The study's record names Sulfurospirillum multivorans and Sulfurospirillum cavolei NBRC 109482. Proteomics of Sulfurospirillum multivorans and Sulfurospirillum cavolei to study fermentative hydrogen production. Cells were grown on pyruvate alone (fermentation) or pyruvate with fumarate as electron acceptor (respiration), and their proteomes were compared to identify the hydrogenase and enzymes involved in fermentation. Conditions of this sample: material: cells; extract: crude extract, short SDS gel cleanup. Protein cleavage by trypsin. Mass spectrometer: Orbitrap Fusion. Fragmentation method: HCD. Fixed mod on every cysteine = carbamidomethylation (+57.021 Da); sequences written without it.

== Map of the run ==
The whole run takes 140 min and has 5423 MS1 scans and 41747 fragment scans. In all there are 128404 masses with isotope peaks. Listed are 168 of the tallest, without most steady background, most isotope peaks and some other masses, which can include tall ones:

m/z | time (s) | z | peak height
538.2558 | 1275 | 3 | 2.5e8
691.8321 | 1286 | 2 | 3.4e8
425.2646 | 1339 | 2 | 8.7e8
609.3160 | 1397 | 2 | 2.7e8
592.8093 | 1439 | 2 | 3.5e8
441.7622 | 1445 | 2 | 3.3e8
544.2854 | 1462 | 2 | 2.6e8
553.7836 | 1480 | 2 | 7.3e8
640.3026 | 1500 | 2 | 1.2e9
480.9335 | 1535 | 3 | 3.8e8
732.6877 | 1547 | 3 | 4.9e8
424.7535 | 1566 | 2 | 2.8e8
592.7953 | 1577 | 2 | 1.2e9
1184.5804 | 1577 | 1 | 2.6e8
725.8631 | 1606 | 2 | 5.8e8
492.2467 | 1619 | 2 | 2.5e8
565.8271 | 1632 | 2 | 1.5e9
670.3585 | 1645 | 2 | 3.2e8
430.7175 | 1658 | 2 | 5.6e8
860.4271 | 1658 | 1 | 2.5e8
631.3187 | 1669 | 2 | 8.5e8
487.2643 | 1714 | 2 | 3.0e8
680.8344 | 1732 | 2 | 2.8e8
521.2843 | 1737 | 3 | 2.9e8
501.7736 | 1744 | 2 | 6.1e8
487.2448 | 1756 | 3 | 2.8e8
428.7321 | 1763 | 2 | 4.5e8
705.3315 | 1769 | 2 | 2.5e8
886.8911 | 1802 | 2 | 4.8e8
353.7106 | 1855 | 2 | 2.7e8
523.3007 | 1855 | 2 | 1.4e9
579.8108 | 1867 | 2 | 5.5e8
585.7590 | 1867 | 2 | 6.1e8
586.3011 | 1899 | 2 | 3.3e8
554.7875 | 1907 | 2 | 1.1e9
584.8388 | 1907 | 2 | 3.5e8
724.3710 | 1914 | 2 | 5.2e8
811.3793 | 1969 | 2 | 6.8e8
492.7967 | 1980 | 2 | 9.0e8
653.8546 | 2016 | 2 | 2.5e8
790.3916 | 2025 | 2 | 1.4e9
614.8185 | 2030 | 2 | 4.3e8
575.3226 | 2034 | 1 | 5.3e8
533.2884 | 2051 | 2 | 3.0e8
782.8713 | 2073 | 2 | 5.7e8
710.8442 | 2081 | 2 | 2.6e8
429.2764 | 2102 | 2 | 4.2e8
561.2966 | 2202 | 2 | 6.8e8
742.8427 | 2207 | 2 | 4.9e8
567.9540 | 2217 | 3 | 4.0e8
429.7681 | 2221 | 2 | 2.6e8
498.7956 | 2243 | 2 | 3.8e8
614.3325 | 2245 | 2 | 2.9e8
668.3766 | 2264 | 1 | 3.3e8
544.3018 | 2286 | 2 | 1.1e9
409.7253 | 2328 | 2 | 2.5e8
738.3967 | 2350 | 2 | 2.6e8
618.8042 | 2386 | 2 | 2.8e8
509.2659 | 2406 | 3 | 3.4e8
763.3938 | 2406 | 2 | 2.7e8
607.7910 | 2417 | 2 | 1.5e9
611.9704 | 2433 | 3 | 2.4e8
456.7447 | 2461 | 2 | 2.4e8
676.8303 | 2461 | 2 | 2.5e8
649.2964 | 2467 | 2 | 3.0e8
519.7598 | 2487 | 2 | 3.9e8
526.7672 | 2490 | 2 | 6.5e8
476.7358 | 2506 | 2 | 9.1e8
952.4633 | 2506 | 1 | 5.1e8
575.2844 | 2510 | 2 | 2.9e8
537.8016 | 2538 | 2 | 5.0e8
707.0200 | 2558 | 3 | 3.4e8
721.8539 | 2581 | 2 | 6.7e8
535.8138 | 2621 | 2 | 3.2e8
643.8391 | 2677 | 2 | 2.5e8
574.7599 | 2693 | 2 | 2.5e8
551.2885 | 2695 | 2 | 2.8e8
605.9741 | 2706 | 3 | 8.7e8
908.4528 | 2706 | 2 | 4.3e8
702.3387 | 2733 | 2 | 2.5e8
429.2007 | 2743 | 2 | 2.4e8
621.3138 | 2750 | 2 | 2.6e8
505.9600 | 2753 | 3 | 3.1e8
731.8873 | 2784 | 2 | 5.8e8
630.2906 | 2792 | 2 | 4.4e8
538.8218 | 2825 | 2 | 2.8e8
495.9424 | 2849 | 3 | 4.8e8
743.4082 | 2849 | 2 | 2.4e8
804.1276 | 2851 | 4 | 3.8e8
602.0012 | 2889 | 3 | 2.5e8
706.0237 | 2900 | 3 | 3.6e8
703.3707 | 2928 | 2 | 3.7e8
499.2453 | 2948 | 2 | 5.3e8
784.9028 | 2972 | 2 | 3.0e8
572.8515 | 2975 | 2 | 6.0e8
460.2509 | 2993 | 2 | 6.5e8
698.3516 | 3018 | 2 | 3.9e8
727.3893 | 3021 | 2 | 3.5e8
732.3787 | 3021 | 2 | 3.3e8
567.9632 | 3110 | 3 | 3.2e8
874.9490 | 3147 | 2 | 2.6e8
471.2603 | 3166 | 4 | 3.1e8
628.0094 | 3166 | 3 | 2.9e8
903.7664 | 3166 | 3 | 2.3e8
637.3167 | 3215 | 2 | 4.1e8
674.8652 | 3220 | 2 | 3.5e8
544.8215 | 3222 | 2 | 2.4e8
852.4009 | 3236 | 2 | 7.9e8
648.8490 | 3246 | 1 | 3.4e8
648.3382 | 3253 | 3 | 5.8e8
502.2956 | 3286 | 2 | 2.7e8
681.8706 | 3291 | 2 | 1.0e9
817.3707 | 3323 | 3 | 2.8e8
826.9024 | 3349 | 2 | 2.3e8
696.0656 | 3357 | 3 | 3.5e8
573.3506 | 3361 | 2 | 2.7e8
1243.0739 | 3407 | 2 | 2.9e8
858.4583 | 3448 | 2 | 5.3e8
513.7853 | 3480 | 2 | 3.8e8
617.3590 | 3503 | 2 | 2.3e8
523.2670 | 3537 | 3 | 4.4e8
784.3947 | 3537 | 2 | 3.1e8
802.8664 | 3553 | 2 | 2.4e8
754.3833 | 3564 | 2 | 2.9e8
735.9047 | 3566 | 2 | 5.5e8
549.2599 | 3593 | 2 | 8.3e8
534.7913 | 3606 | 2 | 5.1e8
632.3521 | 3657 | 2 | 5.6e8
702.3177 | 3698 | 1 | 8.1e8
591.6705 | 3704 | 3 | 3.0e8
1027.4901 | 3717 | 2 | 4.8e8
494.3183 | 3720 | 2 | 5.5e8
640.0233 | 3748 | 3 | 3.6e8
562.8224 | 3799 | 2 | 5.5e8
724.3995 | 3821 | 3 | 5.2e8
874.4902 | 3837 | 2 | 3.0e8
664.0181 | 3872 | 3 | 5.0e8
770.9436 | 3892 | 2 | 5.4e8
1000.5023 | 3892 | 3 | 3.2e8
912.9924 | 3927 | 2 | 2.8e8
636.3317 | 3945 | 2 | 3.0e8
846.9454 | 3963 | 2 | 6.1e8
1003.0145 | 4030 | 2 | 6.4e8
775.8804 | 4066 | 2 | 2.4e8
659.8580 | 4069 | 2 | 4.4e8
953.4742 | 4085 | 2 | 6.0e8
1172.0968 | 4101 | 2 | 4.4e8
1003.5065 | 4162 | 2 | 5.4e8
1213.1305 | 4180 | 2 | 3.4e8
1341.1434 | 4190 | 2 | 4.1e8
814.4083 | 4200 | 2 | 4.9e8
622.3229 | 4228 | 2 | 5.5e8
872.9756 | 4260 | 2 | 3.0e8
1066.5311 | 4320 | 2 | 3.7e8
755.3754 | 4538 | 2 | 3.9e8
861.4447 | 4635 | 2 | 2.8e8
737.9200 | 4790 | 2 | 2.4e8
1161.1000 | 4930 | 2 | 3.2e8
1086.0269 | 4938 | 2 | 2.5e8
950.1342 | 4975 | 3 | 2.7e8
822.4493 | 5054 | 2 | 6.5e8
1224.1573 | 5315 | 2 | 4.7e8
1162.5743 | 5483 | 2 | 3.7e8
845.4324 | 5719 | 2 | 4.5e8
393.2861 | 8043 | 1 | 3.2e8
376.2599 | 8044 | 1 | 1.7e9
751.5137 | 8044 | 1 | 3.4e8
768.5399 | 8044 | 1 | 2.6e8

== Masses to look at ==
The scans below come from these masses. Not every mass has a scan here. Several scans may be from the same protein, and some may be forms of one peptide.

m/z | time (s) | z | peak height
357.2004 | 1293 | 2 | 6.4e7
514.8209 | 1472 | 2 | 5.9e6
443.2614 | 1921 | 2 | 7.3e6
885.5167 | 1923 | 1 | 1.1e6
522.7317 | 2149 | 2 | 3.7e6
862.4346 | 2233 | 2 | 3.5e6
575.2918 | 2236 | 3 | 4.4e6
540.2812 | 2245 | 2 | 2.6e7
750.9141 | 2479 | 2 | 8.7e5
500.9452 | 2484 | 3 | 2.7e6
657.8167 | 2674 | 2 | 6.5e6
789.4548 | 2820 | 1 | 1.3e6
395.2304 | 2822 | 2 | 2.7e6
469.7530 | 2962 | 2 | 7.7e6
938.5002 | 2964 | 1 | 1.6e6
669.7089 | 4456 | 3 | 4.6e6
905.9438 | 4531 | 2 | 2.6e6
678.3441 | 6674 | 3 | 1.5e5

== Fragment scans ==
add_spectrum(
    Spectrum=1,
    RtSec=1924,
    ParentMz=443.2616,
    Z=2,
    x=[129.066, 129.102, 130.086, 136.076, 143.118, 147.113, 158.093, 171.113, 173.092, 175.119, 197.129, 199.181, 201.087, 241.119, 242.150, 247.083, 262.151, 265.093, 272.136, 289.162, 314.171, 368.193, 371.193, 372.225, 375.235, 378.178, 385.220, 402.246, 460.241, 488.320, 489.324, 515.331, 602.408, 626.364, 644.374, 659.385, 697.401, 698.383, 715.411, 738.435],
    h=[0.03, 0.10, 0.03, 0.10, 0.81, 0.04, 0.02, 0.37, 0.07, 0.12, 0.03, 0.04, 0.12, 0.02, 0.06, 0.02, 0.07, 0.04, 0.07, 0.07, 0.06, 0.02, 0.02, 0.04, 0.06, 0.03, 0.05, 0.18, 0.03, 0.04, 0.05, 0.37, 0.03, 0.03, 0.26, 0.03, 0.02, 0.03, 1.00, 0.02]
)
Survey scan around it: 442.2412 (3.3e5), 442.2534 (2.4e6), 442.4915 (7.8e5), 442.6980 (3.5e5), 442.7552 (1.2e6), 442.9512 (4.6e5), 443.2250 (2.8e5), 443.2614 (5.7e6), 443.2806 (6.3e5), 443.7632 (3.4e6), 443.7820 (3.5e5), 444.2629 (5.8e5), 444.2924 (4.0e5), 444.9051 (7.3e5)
Best hit: AVAEILNR
P(correct): 99%
Annotation: 175.119 [y1], 289.162 [y2], 402.246 [y3], 515.331 [y4], 644.374 [y5], 715.411 [y6], 171.113 [b2], 242.150 [b3], 371.193 [b4], 158.093 [y1-NH3], 272.136 [y2-NH3], 385.220 [y3-NH3], 626.364 [y5-H2O], 697.401 [y6-H2O], 698.383 [y6-NH3], 143.118 [a2], 173.092 [internal AE-CO], 201.087 [internal AE], 314.171 [internal AEI]

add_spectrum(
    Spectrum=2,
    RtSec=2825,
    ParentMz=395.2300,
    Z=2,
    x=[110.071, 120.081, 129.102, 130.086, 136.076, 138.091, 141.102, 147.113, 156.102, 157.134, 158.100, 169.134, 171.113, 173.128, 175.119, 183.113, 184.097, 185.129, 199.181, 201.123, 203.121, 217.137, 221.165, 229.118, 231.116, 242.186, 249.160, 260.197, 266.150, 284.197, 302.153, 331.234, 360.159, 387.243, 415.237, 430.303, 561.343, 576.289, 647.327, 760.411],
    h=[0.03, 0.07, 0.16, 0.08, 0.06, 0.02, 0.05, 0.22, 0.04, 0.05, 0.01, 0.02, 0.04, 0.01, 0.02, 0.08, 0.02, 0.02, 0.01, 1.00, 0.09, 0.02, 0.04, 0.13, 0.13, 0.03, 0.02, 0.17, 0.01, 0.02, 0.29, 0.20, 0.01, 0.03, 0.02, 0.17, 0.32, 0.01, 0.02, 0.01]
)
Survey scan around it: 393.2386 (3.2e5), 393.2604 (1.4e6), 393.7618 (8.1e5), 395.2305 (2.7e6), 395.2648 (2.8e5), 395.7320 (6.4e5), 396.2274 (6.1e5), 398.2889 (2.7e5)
Best hit: DLMVALK
P(correct): 99%
Annotation: 147.113 [y1], 260.197 [y2], 331.234 [y3], 430.303 [y4], 561.343 [y5], 229.118 [b2], 360.159 [b3], 129.102 [y1-H2O], 130.086 [y1-NH3], 242.186 [y2-H2O], 201.123 [a2], 157.134 [internal AL-CO], 171.113 [internal VA], 185.129 [internal AL], 203.121 [internal MV-CO], 231.116 [internal MV], 284.197 [internal VAL], 302.153 [internal MVA], 415.237 [internal LMVA]

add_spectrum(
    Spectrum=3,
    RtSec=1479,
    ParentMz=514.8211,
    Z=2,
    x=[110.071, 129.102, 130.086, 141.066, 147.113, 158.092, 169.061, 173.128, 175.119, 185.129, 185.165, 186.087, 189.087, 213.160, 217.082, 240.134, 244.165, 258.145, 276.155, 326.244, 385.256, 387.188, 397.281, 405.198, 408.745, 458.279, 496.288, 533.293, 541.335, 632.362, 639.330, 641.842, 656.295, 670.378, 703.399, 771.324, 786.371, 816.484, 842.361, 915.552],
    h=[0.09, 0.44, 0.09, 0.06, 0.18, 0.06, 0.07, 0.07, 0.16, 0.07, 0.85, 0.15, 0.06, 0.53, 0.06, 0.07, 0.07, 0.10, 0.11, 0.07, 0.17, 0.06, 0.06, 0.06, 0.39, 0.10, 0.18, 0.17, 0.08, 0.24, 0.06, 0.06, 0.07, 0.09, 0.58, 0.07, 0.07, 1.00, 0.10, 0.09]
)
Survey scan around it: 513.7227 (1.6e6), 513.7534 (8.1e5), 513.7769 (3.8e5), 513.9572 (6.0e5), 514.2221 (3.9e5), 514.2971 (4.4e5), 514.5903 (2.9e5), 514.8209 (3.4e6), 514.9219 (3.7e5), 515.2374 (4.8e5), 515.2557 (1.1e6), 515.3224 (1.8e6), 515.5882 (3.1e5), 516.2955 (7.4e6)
Best hit: LVIAVKEEK
P(correct): 99%
Annotation: 147.113 [y1], 276.155 [y2], 405.198 [y3], 533.293 [y4], 632.362 [y5], 703.399 [y6], 816.484 [y7], 408.745 [y7++], 915.552 [y8], 458.279 [y8++], 213.160 [b2], 326.244 [b3], 397.281 [b4], 129.102 [y1-H2O], 130.086 [y1-NH3], 258.145 [y2-H2O], 387.188 [y3-H2O], 185.165 [a2], 185.129 [internal IA]

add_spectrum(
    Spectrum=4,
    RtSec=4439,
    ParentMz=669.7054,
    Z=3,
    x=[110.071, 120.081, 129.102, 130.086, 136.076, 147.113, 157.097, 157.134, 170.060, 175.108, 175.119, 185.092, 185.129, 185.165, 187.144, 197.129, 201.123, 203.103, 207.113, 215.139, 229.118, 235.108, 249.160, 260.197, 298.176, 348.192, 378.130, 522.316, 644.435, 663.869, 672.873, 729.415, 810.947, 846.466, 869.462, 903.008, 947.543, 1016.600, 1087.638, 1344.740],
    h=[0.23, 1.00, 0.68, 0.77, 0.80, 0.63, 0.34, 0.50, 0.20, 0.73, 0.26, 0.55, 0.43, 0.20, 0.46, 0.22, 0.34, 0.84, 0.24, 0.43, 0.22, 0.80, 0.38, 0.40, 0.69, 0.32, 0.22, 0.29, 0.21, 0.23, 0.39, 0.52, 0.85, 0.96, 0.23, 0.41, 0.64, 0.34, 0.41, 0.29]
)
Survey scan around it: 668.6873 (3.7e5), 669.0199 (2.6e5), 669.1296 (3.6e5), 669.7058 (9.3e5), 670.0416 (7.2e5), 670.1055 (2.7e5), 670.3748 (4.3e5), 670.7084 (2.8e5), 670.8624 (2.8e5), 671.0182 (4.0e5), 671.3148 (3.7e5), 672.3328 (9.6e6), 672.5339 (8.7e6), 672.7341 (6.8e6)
Best hit: TTIAYIEQADEKLASIIK
P(correct): 99%
Annotation: 147.113 [y1], 260.197 [y2], 187.144 [y3++], 644.435 [y6], 1016.600 [y9], 1087.638 [y10], 1344.740 [y12], 672.873 [y12++], 729.415 [y13++], 810.947 [y14++], 846.466 [y15++], 903.008 [y16++], 203.103 [b2], 129.102 [y1-H2O], 130.086 [y1-NH3], 663.869 [y12-H2O++], 185.092 [b2-H2O], 298.176 [b3-H2O], 175.108 [a2], 157.134 [internal IA-CO], 185.129 [internal IA], 197.129 [internal TI-H2O], 201.123 [internal SI], 207.113 [internal AY-CO], 215.139 [internal TI], 235.108 [internal AY], 348.192 [internal IAY], 136.076 [immonium Y]

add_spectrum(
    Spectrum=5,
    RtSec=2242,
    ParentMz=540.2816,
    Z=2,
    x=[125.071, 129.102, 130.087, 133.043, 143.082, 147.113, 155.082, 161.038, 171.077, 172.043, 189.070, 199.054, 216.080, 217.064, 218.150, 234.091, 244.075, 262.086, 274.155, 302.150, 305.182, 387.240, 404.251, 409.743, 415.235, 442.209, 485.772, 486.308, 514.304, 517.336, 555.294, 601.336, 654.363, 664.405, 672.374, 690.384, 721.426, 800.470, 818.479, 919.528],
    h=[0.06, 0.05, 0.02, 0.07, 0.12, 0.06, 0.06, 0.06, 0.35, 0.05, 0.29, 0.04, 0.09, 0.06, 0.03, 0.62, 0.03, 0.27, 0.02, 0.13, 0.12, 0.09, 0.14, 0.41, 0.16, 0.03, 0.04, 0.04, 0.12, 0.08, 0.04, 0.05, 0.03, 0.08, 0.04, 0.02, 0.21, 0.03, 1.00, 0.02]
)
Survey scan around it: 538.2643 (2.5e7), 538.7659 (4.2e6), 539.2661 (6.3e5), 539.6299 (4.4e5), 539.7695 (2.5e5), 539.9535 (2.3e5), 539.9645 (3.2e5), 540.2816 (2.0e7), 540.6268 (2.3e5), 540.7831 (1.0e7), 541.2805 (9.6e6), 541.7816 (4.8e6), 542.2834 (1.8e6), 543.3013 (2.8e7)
Best hit: no confident match

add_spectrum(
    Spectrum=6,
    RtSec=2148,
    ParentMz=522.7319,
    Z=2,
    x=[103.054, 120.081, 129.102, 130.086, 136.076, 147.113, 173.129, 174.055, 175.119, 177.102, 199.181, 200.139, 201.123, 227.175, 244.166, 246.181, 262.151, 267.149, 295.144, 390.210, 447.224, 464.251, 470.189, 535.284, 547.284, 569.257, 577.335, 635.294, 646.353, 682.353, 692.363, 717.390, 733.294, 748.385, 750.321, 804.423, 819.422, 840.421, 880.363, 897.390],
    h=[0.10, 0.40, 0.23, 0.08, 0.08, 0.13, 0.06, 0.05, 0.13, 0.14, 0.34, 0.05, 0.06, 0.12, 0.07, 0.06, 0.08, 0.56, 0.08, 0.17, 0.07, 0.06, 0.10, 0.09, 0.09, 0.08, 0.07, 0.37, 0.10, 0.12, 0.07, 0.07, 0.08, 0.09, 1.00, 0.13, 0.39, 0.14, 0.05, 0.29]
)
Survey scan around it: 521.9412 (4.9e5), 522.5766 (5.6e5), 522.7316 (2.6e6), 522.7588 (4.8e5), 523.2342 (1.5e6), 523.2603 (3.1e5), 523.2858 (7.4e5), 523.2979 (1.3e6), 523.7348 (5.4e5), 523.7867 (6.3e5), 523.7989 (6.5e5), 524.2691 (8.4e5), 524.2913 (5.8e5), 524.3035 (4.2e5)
Best hit: FFDNMSQR
P(correct): 99%
Annotation: 175.119 [y1], 390.210 [y3], 635.294 [y5], 750.321 [y6], 897.390 [y7], 295.144 [b2], 733.294 [y6-NH3], 880.363 [y7-NH3], 267.149 [a2], 120.081 [immonium F]

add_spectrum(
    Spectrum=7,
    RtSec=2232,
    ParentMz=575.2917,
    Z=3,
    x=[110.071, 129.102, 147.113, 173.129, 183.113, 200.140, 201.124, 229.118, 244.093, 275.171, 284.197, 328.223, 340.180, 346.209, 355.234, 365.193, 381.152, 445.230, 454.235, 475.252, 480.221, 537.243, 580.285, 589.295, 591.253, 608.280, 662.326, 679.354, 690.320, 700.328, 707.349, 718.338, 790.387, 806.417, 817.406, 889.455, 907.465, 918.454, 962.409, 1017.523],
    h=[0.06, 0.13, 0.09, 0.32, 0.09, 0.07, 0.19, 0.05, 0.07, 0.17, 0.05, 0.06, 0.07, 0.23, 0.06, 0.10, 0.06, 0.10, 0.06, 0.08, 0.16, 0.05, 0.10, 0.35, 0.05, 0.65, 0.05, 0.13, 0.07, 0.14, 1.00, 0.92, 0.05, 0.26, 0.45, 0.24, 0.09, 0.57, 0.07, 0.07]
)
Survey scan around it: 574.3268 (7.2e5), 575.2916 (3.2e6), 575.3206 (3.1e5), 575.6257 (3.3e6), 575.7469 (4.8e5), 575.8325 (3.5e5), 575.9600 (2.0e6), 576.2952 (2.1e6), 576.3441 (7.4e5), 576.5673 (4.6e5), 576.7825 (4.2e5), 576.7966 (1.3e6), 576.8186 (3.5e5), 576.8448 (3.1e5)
Best hit: NLHDGAVVTVENEAGAK
P(correct): 99%
Annotation: 147.113 [y1], 275.171 [y3], 346.209 [y4], 475.252 [y5], 589.295 [y6], 718.338 [y7], 817.406 [y8], 918.454 [y9], 1017.523 [y10], 365.193 [b3], 480.221 [b4], 537.243 [b5], 608.280 [b6], 707.349 [b7], 806.417 [b8], 907.465 [b9], 454.235 [b9++], 129.102 [y1-H2O], 201.124 [y2-NH3], 700.328 [y7-H2O], 591.253 [b6-NH3], 690.320 [b7-NH3], 889.455 [b9-H2O], 445.230 [b9-H2O++], 200.140 [a2], 580.285 [a6], 679.354 [a7], 229.118 [internal VE], 244.093 [internal EN], 381.152 [internal HDGA], 110.071 [immonium H]

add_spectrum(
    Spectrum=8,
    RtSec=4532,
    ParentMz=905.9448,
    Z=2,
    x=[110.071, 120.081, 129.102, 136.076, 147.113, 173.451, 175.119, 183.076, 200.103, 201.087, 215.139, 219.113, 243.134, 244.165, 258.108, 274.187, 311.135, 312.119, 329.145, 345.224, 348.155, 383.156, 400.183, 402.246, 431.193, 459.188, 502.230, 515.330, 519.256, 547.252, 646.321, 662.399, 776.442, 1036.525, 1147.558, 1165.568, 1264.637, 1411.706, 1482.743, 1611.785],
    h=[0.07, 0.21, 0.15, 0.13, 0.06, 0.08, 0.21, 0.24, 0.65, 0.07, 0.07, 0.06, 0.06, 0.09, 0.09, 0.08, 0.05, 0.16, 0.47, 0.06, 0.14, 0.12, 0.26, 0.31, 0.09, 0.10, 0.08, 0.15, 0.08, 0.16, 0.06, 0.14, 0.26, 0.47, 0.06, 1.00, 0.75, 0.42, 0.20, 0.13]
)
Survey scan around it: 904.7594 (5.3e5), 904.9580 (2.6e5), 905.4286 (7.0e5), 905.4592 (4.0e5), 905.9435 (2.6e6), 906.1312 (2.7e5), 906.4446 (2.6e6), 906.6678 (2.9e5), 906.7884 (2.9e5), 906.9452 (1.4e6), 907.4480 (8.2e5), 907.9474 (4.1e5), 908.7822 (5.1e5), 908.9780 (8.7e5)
Best hit: AQEAFVEEMNFLGAVR
P(correct): 99%
Annotation: 175.119 [y1], 274.187 [y2], 345.224 [y3], 402.246 [y4], 515.330 [y5], 662.399 [y6], 776.442 [y7], 1036.525 [y9], 1165.568 [y10], 1264.637 [y11], 1411.706 [y12], 1482.743 [y13], 1611.785 [y14], 200.103 [b2], 329.145 [b3], 400.183 [b4], 547.252 [b5], 646.321 [b6], 1147.558 [y10-H2O], 183.076 [b2-NH3], 311.135 [b3-H2O], 312.119 [b3-NH3], 383.156 [b4-NH3], 519.256 [a5], 201.087 [internal EA], 219.113 [internal AF], 258.108 [internal QE], 348.155 [internal EAF], 120.081 [immonium F]

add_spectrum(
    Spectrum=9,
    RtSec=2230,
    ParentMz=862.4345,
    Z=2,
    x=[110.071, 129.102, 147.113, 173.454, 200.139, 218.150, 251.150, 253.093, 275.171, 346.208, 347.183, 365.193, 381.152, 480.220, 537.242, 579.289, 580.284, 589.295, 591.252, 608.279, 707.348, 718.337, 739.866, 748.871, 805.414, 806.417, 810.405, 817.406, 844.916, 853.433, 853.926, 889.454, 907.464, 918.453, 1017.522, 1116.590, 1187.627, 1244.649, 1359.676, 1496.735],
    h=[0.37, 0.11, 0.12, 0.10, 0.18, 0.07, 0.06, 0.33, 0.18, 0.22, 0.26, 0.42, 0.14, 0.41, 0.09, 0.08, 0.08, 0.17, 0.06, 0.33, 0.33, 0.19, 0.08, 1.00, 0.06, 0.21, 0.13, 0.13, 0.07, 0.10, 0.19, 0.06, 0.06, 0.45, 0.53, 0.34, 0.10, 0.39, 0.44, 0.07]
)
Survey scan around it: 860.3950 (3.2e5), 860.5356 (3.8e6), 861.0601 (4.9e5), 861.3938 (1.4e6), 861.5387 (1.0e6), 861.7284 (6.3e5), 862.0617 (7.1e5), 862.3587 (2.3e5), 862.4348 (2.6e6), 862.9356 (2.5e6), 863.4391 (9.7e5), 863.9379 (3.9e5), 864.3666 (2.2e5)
Same neutral mass as scan 7, in a different charge state and at about the same time. Recurring here: scan 7's y1, y3, y4, y6, y7, y8, y9 and y10.
Best hit: NLHDGAVVTVENEAGAK
P(correct): 99%
Annotation: 147.113 [y1], 218.150 [y2], 275.171 [y3], 346.208 [y4], 589.295 [y6], 718.337 [y7], 817.406 [y8], 918.453 [y9], 1017.522 [y10], 1116.590 [y11], 1187.627 [y12], 1244.649 [y13], 1359.676 [y14], 1496.735 [y15], 748.871 [y15++], 805.414 [y16++], 365.193 [b3], 480.220 [b4], 537.242 [b5], 608.279 [b6], 707.348 [b7], 806.417 [b8], 907.464 [b9], 129.102 [y1-H2O], 739.866 [y15-H2O++], 347.183 [b3-H2O], 591.252 [b6-NH3], 889.454 [b9-H2O], 200.139 [a2], 580.284 [a6], 853.433 [precursor-H2O++], 853.926 [precursor-NH3++], 251.150 [internal LH], 253.093 [internal HD], 381.152 [internal HDGA], 110.071 [immonium H]

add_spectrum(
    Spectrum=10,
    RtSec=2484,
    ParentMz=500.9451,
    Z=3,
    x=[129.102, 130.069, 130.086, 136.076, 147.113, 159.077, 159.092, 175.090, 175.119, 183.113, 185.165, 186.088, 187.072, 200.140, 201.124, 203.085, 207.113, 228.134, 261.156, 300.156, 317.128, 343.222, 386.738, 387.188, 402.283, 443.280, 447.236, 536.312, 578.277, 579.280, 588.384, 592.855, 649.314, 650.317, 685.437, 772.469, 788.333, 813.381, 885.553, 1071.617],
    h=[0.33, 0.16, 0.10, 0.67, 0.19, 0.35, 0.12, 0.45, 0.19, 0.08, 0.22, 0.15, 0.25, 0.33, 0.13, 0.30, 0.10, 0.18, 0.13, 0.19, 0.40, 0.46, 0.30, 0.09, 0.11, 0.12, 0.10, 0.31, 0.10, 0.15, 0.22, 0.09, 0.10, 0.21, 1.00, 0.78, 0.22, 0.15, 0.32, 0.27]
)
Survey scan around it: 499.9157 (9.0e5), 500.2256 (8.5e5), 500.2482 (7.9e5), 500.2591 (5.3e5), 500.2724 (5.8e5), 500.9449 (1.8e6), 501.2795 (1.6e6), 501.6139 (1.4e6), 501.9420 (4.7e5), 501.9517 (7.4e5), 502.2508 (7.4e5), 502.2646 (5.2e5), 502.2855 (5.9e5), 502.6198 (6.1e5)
Best hit: MANLGEISPSVVKR
P(correct): 99%
Annotation: 175.119 [y1], 402.283 [y3], 588.384 [y5], 685.437 [y6], 343.222 [y6++], 772.469 [y7], 386.738 [y7++], 885.553 [y8], 443.280 [y8++], 1071.617 [y10], 536.312 [y10++], 592.855 [y11++], 203.085 [b2], 317.128 [b3], 175.090 [a2], 159.077 [internal GE-CO], 183.113 [internal IS-H2O], 186.088 [internal AN], 187.072 [internal GE], 200.140 [internal NL-CO], 201.124 [internal IS], 228.134 [internal NL], 300.156 [internal LGE], 387.188 [internal GEIS]

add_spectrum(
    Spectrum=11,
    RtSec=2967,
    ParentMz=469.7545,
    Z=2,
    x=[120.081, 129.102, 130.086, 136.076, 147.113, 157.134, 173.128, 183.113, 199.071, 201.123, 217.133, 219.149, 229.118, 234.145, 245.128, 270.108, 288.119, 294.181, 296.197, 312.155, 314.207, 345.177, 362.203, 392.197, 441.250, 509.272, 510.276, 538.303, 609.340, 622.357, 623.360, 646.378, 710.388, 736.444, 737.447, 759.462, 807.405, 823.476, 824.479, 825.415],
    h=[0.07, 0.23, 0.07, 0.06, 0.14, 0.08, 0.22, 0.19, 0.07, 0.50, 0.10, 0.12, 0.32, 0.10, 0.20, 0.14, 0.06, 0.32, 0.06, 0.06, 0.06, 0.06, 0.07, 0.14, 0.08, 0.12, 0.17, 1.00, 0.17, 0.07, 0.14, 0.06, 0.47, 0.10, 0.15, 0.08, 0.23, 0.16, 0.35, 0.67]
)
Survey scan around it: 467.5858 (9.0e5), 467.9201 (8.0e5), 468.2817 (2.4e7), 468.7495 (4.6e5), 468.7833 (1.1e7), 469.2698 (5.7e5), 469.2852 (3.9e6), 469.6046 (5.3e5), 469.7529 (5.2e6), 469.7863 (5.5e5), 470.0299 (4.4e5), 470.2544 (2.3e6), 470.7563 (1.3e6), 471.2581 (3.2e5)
Best hit: IDTAPFFK
P(correct): 99%
Annotation: 147.113 [y1], 294.181 [y2], 441.250 [y3], 538.303 [y4], 609.340 [y5], 710.388 [y6], 825.415 [y7], 229.118 [b2], 129.102 [y1-H2O], 130.086 [y1-NH3], 807.405 [y7-H2O], 312.155 [b3-H2O], 201.123 [a2], 217.133 [internal PF-CO], 245.128 [internal PF], 270.108 [internal DTA-H2O], 288.119 [internal DTA], 392.197 [internal PFF], 120.081 [immonium F]
Looks chimeric with: ISLLFQSK/2 at m/z 468.28, with 234.145 [y2], 314.207 [b3], 362.203 [y3], 509.272 [y4], 622.357 [y5]

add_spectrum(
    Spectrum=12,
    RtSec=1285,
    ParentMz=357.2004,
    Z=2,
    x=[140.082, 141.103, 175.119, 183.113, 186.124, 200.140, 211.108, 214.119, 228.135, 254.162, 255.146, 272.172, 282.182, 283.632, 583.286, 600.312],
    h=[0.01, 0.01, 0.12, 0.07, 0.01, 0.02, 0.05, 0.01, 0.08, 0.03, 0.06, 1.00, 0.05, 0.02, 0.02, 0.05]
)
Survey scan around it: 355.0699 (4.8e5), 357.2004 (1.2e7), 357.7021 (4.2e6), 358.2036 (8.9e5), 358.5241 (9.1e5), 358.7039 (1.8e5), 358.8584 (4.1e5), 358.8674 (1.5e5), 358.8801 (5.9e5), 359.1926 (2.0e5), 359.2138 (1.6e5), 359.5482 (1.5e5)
Best hit: unknown

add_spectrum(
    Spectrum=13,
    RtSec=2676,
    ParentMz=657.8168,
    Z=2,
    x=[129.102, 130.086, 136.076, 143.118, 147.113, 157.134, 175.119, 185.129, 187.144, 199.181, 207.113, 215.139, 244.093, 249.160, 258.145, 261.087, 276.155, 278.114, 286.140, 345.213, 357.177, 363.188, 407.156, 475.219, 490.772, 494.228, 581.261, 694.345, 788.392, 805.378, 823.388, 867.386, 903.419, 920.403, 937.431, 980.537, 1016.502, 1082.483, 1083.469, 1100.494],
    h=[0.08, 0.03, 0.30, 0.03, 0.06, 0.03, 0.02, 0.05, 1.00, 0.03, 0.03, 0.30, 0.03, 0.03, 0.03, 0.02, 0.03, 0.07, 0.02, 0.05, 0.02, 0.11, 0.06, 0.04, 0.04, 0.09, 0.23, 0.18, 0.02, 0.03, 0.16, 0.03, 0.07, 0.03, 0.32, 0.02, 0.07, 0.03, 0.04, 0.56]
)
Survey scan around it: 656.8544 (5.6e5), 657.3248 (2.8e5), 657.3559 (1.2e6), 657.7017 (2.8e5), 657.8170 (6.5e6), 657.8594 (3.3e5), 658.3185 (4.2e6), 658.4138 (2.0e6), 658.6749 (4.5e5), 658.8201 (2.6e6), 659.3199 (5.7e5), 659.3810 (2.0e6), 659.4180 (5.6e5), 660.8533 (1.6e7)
Best hit: TLYNELSMSEK
P(correct): 99%
Annotation: 147.113 [y1], 276.155 [y2], 363.188 [y3], 494.228 [y4], 581.261 [y5], 694.345 [y6], 823.388 [y7], 937.431 [y8], 1100.494 [y9], 215.139 [b2], 129.102 [y1-H2O], 130.086 [y1-NH3], 258.145 [y2-H2O], 805.378 [y7-H2O], 920.403 [y8-NH3], 1082.483 [y9-H2O], 1083.469 [y9-NH3], 475.219 [b4-NH3], 187.144 [a2], 244.093 [internal NE], 278.114 [internal YN], 357.177 [internal NEL], 407.156 [internal YNE], 136.076 [immonium Y]

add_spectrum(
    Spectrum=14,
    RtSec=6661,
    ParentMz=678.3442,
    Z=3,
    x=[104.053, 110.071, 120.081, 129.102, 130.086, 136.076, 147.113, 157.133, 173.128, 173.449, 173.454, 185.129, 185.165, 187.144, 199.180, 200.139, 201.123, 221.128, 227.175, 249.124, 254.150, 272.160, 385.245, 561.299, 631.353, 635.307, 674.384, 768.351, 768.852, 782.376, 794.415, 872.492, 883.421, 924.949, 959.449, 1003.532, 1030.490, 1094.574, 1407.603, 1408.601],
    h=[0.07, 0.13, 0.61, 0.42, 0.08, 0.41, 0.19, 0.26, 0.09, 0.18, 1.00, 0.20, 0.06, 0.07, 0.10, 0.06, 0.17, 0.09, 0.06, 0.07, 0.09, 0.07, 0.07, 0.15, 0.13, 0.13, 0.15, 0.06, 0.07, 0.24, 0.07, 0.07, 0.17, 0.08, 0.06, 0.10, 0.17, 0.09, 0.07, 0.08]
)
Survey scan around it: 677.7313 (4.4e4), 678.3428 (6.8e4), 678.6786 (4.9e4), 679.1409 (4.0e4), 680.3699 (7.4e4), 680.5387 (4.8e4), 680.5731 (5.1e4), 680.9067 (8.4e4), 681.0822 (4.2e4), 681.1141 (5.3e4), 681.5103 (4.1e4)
Best hit: LASIIKDMMFTFEDIMK
P(correct): 99%
Annotation: 147.113 [y1], 635.307 [y5], 782.376 [y6], 883.421 [y7], 1030.490 [y8], 1407.603 [y11], 768.351 [y12++], 924.949 [y15++], 185.129 [b2], 272.160 [b3], 385.245 [b4], 872.492 [b8], 1003.532 [b9], 129.102 [y1-H2O], 130.086 [y1-NH3], 254.150 [b3-H2O], 157.133 [a2], 173.128 [internal SI-CO], 199.180 [internal II-CO], 201.123 [internal SI], 221.128 [internal FT-CO], 227.175 [internal II], 249.124 [internal FT], 104.053 [immonium M], 120.081 [immonium F], 768.852 [y12++ 13C], 1408.601 [y11 13C]

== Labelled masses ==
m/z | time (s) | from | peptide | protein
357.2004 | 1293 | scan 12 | unassigned | -
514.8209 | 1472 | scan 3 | LVIAVKEEK | NADH-ubiquinone oxidoreductase chain G (A0AA86DX19)
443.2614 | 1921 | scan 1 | AVAEILNR | fliG
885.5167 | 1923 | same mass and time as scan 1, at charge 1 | AVAEILNR | fliG
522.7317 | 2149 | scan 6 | FFDNMSQR | fliG
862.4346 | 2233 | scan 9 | NLHDGAVVTVENEAGAK | NADH-ubiquinone oxidoreductase chain G (A0AA86DX19)
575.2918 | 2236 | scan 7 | NLHDGAVVTVENEAGAK | NADH-ubiquinone oxidoreductase chain G (A0AA86DX19)
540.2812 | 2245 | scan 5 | unassigned | -
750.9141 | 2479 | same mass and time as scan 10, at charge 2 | MANLGEISPSVVKR | fliG
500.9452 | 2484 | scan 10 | MANLGEISPSVVKR | fliG
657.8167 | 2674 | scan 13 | TLYNELSMSEK | fliG
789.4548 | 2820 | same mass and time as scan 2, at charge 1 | DLMVALK | fliG
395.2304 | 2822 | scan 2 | DLMVALK | fliG
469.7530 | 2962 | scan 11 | IDTAPFFK | NADH-ubiquinone oxidoreductase chain G (A0AA86DX19)
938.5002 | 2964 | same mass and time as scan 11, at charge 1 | IDTAPFFK | NADH-ubiquinone oxidoreductase chain G (A0AA86DX19)
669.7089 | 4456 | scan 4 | TTIAYIEQADEKLASIIK | fliG
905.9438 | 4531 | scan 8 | AQEAFVEEMNFLGAVR | fliG
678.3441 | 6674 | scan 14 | LASIIKDMMFTFEDIMK | fliG

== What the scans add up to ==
- Scans 1, 2, 4, 6, 8, 10, 13 and 14: 8 peptides of Flagellar motor switch protein FliG (fliG, A0AA86AJI1). These scans cover residues 9-19, 171-184, 208-215, 223-251, 268-274 and 284-307 of its 341 residues.
- Scans 3, 7, 9 and 11: 3 peptides of NADH-ubiquinone oxidoreductase chain G (SMUL_0201, A0AA86DX19). These scans cover residues 761-786 and 802-809 of its 825 residues.